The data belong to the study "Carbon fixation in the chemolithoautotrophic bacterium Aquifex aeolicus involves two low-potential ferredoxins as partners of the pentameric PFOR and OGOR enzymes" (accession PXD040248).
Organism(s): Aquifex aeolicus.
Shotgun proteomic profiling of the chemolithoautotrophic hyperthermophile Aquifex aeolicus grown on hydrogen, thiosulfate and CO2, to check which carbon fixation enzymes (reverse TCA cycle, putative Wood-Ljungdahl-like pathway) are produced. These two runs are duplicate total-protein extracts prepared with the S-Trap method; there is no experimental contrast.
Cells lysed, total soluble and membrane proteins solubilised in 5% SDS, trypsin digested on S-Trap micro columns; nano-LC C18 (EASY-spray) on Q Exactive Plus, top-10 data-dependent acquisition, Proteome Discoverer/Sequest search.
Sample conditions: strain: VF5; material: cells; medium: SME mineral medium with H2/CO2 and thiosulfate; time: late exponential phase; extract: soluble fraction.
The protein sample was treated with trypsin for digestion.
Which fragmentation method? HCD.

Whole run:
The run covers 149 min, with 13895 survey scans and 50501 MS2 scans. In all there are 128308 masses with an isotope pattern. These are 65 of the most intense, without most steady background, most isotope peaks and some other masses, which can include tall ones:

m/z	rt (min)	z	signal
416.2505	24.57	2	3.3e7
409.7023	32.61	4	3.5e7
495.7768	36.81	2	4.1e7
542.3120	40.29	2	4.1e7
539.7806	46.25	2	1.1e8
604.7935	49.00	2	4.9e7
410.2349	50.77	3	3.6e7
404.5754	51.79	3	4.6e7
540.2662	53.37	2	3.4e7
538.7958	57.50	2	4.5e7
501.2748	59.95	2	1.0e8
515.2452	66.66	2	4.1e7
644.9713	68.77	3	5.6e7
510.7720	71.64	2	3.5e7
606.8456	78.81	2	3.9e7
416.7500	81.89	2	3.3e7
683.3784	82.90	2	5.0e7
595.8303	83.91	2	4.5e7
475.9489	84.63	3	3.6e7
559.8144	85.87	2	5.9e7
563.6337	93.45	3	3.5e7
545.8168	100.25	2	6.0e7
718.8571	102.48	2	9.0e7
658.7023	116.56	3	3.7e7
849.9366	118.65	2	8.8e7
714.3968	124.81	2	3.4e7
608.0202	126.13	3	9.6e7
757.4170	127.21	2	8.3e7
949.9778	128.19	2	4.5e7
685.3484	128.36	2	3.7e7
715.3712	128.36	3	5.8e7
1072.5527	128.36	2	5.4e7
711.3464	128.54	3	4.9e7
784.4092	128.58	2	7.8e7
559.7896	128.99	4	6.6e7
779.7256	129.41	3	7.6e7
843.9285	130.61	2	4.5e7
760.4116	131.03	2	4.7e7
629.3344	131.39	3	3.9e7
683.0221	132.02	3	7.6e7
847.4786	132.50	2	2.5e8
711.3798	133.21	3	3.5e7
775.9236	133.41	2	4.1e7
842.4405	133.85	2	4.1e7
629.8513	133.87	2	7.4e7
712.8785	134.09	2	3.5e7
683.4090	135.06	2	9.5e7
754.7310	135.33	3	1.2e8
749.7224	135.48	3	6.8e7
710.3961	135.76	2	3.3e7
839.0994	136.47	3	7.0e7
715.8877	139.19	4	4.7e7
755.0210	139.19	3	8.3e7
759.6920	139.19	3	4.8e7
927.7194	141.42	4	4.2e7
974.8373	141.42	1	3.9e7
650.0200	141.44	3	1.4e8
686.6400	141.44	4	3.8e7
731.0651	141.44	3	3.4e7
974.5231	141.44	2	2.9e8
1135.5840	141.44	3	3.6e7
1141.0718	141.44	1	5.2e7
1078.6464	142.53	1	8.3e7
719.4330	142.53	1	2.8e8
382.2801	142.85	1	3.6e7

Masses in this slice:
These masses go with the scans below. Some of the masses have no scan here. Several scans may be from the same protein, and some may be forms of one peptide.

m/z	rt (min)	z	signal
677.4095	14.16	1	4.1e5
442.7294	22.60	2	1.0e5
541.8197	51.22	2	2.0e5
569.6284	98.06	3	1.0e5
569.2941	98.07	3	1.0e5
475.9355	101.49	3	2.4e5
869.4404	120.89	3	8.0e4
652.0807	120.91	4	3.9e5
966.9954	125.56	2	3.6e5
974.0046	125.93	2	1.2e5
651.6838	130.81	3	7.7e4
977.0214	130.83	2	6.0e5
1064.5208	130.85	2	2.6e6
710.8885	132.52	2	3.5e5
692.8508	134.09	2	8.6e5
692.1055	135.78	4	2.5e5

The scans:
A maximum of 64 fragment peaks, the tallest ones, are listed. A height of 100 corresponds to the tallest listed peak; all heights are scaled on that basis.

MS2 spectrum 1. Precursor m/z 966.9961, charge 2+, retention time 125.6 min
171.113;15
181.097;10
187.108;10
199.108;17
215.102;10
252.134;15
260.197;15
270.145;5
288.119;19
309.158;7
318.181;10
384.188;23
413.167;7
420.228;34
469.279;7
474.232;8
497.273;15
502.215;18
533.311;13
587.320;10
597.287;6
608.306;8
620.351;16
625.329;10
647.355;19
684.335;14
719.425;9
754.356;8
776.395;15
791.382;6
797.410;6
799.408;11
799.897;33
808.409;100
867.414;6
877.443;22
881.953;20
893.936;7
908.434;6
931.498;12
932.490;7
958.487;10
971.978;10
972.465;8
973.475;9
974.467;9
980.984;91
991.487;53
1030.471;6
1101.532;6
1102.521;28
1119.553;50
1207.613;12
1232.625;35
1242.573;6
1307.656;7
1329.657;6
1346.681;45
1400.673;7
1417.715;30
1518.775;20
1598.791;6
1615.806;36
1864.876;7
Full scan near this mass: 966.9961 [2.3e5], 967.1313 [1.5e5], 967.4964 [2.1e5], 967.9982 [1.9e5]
Fragment ions: b2 = 171.113, int(PT-H2O) = 181.097, int(PT) = 199.108, int(PTA-H2O) = 252.134, y2 = 260.197, int(PTA) = 270.145, b3 = 318.181, int(PTAN) = 384.188, y3 = 420.228, int(PTANL) = 497.273, y4 = 533.311, b6 = 587.320, y10-NH3²⁺ = 608.306, int(PTANLQ) = 625.329, y5 = 647.355, b7-NH3 = 684.335, y6 = 776.395, b8-NH3 = 797.410, y14-H2O²⁺ = 799.408, y14-NH3²⁺ = 799.897, y14²⁺ = 808.409, y7 = 877.443, y15²⁺ = 881.953, p-NH3²⁺ = 958.487, y8-H2O = 973.475, y8-NH3 = 974.467, y8 = 991.487, y9-H2O = 1101.532, y9-NH3 = 1102.521, y9 = 1119.553, y10 = 1232.625, y11-NH3 = 1329.657, y11 = 1346.681, b13 = 1400.673, y12 = 1417.715, y13 = 1518.775, y14-NH3 = 1598.791, y14 = 1615.806
Assignment: IGFPTANLQNTENLC[+57.0215]LK, very high

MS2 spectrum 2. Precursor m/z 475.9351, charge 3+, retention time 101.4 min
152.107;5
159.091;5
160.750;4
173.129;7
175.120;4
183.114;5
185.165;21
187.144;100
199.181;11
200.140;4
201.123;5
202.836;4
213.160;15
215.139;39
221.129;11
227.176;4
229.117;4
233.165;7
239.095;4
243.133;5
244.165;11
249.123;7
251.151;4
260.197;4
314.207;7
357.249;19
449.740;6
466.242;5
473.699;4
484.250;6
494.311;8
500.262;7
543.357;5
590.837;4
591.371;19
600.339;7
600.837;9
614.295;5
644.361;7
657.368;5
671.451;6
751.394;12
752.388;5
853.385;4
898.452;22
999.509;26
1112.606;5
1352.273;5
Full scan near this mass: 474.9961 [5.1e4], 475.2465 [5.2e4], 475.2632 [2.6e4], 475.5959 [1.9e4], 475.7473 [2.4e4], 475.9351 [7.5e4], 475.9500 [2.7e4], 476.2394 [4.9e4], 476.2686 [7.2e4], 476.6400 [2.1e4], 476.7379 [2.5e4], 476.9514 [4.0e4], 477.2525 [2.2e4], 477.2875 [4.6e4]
Fragment ions: int(LV-CO) = 185.165, a2 = 187.144, int(LV) = 213.160, b2 = 215.139, int(TF-CO) = 221.129, int(TF) = 249.123, y2 = 260.197, b3 = 314.207, y3 = 357.249, y7²⁺ = 449.740, y4 = 494.311, y8²⁺ = 500.262, y5 = 591.371, y6 = 751.394, y7 = 898.452, y8 = 999.509, y9 = 1112.606
Assignment: TLVLTFC[+57.0215]PHPLK, very high

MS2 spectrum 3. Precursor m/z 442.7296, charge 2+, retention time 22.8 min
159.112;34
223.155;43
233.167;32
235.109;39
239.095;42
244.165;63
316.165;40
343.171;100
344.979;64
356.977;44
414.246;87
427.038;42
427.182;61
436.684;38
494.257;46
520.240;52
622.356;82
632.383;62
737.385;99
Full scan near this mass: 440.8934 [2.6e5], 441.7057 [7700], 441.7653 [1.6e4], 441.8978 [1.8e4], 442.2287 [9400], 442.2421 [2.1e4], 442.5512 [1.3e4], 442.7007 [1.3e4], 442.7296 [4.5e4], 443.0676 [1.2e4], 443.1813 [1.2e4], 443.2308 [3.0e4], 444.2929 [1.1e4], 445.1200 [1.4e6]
Fragment ions: a2 = 235.109, y4 = 494.257, b4 = 520.240, y5 = 622.356, y6 = 737.385
Assignment: FDKEFAK, very high

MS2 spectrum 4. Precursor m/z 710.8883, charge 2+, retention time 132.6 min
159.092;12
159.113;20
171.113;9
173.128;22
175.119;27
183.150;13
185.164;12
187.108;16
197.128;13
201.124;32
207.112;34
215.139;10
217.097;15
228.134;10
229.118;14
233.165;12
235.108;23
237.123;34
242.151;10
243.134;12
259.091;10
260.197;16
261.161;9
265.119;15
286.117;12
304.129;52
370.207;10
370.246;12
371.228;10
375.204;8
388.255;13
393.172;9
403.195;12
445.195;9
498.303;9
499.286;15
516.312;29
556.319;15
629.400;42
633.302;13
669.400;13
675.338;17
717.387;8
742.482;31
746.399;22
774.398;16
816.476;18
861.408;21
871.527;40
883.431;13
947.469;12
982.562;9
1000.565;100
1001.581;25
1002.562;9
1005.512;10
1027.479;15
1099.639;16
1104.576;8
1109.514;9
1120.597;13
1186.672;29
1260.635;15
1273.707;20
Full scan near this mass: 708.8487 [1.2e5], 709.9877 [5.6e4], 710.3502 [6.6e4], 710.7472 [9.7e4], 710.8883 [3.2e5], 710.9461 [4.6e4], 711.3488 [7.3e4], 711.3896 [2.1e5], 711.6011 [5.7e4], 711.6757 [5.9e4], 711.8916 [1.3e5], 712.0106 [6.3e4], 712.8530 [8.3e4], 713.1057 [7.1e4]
Fragment ions: int(SV-CO) = 159.113, int(SV) = 187.108, int(VE-CO) = 201.124, a2 = 207.112, int(EL-CO) = 215.139, b2-H2O = 217.097, int(VE) = 229.118, b2 = 235.108, int(IQ) = 242.151, int(EL) = 243.134, int(EE) = 259.091, y2 = 260.197, b3-H2O = 304.129, int(IQQ) = 370.207, y3-H2O = 370.246, y3-NH3 = 371.228, y3 = 388.255, b4-H2O = 403.195, int(SVEE) = 445.195, y4-H2O = 498.303, y4-NH3 = 499.286, y4 = 516.312, y5 = 629.400, y6 = 742.482, y7 = 871.527, y8-H2O = 982.562, y8 = 1000.565, y9 = 1099.639, y10 = 1186.672, y11 = 1273.707
Assignment: FSSVEELIQQIK, very high

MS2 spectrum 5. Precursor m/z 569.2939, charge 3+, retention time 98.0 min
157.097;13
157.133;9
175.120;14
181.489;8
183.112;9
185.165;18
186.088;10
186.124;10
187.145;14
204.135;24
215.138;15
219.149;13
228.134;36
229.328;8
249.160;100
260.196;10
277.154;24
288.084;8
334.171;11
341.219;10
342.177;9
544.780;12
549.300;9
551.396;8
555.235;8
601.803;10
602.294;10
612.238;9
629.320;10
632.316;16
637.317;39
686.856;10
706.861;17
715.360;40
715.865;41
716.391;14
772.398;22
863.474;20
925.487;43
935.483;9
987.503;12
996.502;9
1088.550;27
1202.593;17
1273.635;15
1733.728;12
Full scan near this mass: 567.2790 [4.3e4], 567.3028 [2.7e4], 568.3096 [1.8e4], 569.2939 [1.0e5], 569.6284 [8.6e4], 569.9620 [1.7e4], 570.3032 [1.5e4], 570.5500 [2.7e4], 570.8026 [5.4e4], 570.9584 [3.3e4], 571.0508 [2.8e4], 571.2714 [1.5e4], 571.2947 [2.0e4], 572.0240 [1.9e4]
Fragment ions: int(GV) = 157.097, int(AN) = 186.088, y2-H2O = 186.124, y2 = 204.135, int(GVA) = 228.134, a2 = 249.160, b2 = 277.154, b3 = 334.171, int(LGVA) = 341.219, int(GVAN) = 342.177, y9²⁺ = 544.780, y5 = 549.300, y10²⁺ = 601.803, y11²⁺ = 637.317, y12²⁺ = 686.856, y13-NH3²⁺ = 706.861, y13²⁺ = 715.360, y13²⁺ isotope = 715.865, y8 = 925.487, y9 = 1088.550, y10 = 1202.593, y11 = 1273.635
Assignment: YLGVANYGYRPTFGK, very high

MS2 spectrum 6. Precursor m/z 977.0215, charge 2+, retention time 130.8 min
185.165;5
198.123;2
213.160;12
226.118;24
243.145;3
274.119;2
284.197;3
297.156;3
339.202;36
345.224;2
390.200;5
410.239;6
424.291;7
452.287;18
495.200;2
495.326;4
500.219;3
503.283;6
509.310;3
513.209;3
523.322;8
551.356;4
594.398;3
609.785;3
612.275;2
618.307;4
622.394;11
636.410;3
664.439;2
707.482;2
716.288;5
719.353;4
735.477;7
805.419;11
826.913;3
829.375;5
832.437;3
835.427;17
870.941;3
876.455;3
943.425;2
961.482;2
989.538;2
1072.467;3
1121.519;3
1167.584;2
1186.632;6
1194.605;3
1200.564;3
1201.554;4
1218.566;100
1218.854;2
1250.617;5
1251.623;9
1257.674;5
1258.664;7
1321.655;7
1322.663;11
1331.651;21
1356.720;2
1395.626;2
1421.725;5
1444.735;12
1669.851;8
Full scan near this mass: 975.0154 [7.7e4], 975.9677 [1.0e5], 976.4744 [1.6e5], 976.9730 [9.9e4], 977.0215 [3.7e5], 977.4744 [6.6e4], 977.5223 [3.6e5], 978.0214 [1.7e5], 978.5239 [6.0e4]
Fragment ions: a2 = 185.165, int(PQ-CO) = 198.123, b2 = 213.160, int(PQ) = 226.118, b3 = 284.197, int(APQ) = 297.156, int(PQL) = 339.202, y3 = 390.200, int(LAPQ) = 410.239, int(PQLL) = 452.287, int(LPC[+57.0215]E) = 500.219, y4 = 503.283, b5 = 509.310, a6 = 594.398, y10²⁺ = 609.785, y5 = 618.307, b6 = 622.394, a7 = 707.482, int(PC[+57.0215]ELTD) = 716.288, y6 = 719.353, b7 = 735.477, y14-NH3²⁺ = 826.913, y7 = 832.437, y14²⁺ = 835.427, y15²⁺ = 870.941, y8 = 961.482, y9 = 1121.519, y10-H2O = 1200.564, y10-NH3 = 1201.554, y10 = 1218.566, y11 = 1331.651, y12 = 1444.735, y14 = 1669.851
Assignment: VLAPQLLPC[+57.0215]ELTDINEK, very high

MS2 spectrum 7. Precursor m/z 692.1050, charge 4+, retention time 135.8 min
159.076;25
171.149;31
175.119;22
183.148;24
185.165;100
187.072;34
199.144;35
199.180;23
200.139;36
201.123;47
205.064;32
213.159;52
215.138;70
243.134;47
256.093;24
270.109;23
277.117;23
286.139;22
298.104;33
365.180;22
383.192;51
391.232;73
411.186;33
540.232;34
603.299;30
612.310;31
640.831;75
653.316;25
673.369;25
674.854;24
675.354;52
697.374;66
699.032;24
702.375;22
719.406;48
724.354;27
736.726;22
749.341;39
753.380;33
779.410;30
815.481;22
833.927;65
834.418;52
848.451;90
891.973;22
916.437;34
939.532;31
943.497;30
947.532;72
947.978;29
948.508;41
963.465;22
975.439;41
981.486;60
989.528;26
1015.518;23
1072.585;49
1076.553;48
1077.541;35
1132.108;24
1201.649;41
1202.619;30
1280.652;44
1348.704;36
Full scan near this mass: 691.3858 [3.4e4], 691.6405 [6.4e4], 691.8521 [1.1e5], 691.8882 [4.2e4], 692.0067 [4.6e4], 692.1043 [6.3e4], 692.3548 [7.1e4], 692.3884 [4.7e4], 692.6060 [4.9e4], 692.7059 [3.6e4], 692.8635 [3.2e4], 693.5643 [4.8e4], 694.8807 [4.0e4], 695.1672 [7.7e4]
Fragment ions: a2 = 159.076, b2 = 187.072, int(AK) = 200.139, int(EI-CO) = 215.138, int(EI) = 243.134, int(FE) = 277.117, int(EVG) = 286.139, b3-H2O = 298.104, y3 = 391.232, b4-H2O = 411.186, b5-H2O = 540.232, y10²⁺ = 612.310, y11²⁺ = 640.831, b6-H2O = 653.316, y12²⁺ = 697.374, y6-NH3 = 702.375, y6 = 719.406, b7-H2O = 724.354, y13-NH3²⁺ = 753.380, y21³⁺ = 779.410, y15²⁺ = 833.927, y7 = 848.451, y8 = 947.532, y17²⁺ = 947.978, b9-H2O = 981.486, y9 = 1076.553, y11 = 1280.652
Assignment: EGEIELAKEVGSELGFEVEEAKPFK at M+1, very high

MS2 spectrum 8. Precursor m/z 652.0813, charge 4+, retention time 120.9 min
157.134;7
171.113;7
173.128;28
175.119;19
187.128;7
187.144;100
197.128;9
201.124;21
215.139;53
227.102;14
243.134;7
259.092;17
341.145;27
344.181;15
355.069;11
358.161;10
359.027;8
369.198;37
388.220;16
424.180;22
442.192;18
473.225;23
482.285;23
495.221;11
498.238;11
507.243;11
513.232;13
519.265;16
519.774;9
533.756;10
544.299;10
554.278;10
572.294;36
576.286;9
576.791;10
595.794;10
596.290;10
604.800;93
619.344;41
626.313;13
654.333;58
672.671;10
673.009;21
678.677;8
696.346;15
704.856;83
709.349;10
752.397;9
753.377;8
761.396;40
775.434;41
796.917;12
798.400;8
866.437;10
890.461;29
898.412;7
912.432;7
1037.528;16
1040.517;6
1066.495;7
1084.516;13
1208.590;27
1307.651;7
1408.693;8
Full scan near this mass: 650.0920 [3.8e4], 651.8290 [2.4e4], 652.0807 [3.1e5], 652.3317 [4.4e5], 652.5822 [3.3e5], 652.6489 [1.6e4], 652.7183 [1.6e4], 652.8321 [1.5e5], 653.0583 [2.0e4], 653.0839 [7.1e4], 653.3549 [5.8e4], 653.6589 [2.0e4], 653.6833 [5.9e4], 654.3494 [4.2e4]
Fragment ions: int(LG) = 171.113, int(TV-CO) = 173.128, y1 = 175.119, a2 = 187.144, b2-H2O = 197.128, int(TV) = 201.124, b2 = 215.139, int(PE) = 227.102, int(LE) = 243.134, int(EE) = 259.092, int(PEN) = 341.145, b3 = 344.181, int(EEV) = 358.161, y3 = 369.198, y7²⁺ = 388.220, int(PENT) = 442.192, b4 = 473.225, y4 = 482.285, int(PENTA) = 513.232, y9²⁺ = 519.265, a5 = 544.299, b5-H2O = 554.278, b5 = 572.294, y10²⁺ = 576.286, y10²⁺ isotope = 576.791, y11-H2O²⁺ = 595.794, y11-NH3²⁺ = 596.290, y11²⁺ = 604.800, y5 = 619.344, int(PENTAI) = 626.313, y12²⁺ = 654.333, y19³⁺ = 678.677, y13-NH3²⁺ = 696.346, y13²⁺ = 704.856, y14-H2O²⁺ = 752.397, y14²⁺ = 761.396, y7 = 775.434, y15²⁺ = 796.917, y8 = 890.461, b8 = 912.432, y9 = 1037.528, b10-H2O = 1066.495, b10 = 1084.516, y11 = 1208.590, y12 = 1307.651, y13 = 1408.693
Assignment: TLEEVPENTAITVGNFDGVHLGHR, very high

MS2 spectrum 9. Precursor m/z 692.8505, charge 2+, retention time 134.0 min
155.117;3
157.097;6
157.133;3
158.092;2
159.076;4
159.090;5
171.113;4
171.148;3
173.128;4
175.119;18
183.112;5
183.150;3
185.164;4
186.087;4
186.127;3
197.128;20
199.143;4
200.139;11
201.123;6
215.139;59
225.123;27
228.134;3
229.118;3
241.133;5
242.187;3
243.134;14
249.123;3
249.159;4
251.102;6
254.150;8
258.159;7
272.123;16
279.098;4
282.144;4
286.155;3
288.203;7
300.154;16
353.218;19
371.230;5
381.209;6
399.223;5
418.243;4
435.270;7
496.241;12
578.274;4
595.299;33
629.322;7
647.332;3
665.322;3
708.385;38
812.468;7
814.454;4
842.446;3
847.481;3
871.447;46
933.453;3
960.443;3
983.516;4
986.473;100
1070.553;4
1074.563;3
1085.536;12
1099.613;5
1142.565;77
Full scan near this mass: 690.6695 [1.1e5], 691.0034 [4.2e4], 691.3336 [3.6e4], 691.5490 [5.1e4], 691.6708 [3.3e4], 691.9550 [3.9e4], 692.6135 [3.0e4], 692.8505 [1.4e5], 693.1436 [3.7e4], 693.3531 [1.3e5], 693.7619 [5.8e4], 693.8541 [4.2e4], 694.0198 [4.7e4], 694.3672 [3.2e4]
Fragment ions: int(GV) = 157.097, y1-NH3 = 158.092, int(LG) = 171.113, y1 = 175.119, a2 = 215.139, b2-H2O = 225.123, b2 = 243.134, int(DY-CO) = 251.102, int(GVD) = 272.123, int(DY) = 279.098, b3-H2O = 282.144, y2 = 288.203, b3 = 300.154, a4 = 371.230, b4-H2O = 381.209, b4 = 399.223, y3-NH3 = 418.243, y3 = 435.270, b5-H2O = 496.241, y4-NH3 = 578.274, y4 = 595.299, y5 = 708.385, y6 = 871.447, y7 = 986.473, y8 = 1085.536, y9 = 1142.565
Assignment: ELGVDYLC[+57.0215]FIR, very high

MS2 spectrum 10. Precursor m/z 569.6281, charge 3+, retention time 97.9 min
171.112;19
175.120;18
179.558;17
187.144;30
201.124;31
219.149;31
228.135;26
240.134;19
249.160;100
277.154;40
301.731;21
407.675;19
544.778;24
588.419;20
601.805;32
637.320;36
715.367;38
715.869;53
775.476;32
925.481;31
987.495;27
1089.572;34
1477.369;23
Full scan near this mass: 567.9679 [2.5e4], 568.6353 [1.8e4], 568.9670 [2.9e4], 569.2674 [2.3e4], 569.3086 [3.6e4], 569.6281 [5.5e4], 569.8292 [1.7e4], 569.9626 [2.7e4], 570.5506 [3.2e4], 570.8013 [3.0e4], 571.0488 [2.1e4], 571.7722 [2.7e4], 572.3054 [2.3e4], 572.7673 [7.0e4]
Fragment ions: int(LG) = 171.112, int(GVA) = 228.135, a2 = 249.160, b2 = 277.154, y9²⁺ = 544.778, y10²⁺ = 601.805, y11²⁺ = 637.320, y13²⁺ = 715.367, y13²⁺ isotope = 715.869, y8 = 925.481
Assignment: YLGVANYGYRPTFGK at M+1, high

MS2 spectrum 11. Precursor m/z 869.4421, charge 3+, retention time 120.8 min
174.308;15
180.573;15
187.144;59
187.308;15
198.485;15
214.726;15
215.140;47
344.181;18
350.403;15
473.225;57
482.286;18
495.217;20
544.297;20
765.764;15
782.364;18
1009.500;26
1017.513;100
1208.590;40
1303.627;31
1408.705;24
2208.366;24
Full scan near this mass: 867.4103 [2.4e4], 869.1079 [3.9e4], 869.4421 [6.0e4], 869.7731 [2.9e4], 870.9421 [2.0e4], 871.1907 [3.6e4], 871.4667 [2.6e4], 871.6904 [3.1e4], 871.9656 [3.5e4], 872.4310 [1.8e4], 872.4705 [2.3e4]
Fragment ions: a2 = 187.144, b2 = 215.140, b3 = 344.181, b4 = 473.225, y4 = 482.286, y19²⁺ = 1017.513, y11 = 1208.590, y13 = 1408.705
Assignment: TLEEVPENTAITVGNFDGVHLGHR at M+1, high

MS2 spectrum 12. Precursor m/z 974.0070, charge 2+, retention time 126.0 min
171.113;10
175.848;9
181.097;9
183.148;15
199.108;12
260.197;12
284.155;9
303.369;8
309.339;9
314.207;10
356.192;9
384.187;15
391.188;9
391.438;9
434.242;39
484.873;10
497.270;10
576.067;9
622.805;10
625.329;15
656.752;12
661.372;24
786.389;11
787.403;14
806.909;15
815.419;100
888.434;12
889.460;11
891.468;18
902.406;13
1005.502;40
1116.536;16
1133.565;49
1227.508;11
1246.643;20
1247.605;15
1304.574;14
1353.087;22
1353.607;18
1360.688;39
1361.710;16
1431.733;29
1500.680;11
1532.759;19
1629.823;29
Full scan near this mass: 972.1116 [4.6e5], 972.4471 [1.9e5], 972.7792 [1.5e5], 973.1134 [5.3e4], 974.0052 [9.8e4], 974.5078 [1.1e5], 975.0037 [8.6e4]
Relative to scan 1, this peptide measures about 14.02 Da heavier. Recurring here: that scan's b2 and y2. Shifted by that mass: that scan's y3 to 434.242, y5 to 661.372, y7 to 891.468, y8 to 1005.502, y9 to 1133.565.
Fragment ions: b2 = 171.113, int(PT-H2O) = 181.097, int(PT) = 199.108, y2 = 260.197, int(NLQ) = 356.192, int(PTAN) = 384.187, y3 = 434.242, int(PTANL) = 497.270, int(PTANLQ) = 625.329, y5 = 661.372, y14-NH3²⁺ = 806.909, y14²⁺ = 815.419, y7 = 891.468, y8 = 1005.502, y9-NH3 = 1116.536, y9 = 1133.565, y10 = 1246.643, y11 = 1360.688, y12 = 1431.733, y13 = 1532.759, y14 = 1629.823
Assignment: IGFPTANLQNTENLC[+71.0371]LK, high

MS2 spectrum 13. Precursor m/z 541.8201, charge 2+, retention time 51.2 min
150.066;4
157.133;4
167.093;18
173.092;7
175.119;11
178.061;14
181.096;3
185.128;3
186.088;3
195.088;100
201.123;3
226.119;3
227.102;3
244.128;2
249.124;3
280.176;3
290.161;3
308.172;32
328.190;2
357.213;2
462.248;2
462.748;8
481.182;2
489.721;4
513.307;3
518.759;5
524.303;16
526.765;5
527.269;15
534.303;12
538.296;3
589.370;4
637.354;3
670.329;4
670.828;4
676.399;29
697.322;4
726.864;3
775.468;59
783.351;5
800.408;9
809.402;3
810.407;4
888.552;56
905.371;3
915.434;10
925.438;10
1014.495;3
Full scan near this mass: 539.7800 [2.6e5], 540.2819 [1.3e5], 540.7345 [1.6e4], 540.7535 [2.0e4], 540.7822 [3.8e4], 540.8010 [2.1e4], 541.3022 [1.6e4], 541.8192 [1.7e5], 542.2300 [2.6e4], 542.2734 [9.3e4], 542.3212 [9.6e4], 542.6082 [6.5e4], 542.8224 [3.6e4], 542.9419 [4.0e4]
Fragment ions: a2 = 167.093, y1 = 175.119, b2 = 195.088, a3 = 280.176, b3-H2O = 290.161, b3 = 308.172, y9²⁺ = 513.307, y5 = 589.370, y6 = 676.399, y7 = 775.468, y8 = 888.552
Assignment: GHIVSSTLIR, very high

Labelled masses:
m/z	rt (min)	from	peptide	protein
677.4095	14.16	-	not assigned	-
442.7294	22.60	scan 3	FDKEFAK	ribF
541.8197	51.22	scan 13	GHIVSSTLIR	ribF
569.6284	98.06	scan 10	YLGVANYGYRPTFGK at M+1	ribF
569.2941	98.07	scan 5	YLGVANYGYRPTFGK	ribF
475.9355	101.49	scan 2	TLVLTFC[+57.0215]PHPLK	ribF
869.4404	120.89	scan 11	TLEEVPENTAITVGNFDGVHLGHR at M+1	ribF
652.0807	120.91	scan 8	TLEEVPENTAITVGNFDGVHLGHR	ribF
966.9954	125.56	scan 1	IGFPTANLQNTENLC[+57.0215]LK	ribF
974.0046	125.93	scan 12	IGFPTANLQNTENLC[+71.0371]LK	ribF
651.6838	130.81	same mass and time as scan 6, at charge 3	VLAPQLLPC[+57.0215]ELTDINEK	ribF
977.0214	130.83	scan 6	VLAPQLLPC[+57.0215]ELTDINEK	ribF
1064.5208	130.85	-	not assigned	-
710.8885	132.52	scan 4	FSSVEELIQQIK	ribF
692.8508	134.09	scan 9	ELGVDYLC[+57.0215]FIR	ribF
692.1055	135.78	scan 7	EGEIELAKEVGSELGFEVEEAKPFK at M+1	ribF

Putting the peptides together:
- Scans 1, 2, 3, 4, 5, 6, 7, 8, 9, 10, 11, 12 and 13: 10 peptides of Riboflavin biosynthesis protein (ribF, O66535). These scans cover residues 20-43, 60-88, 94-111, 144-168, 171-180, 215-231, 243-257 and 292-303 of its 314 residues.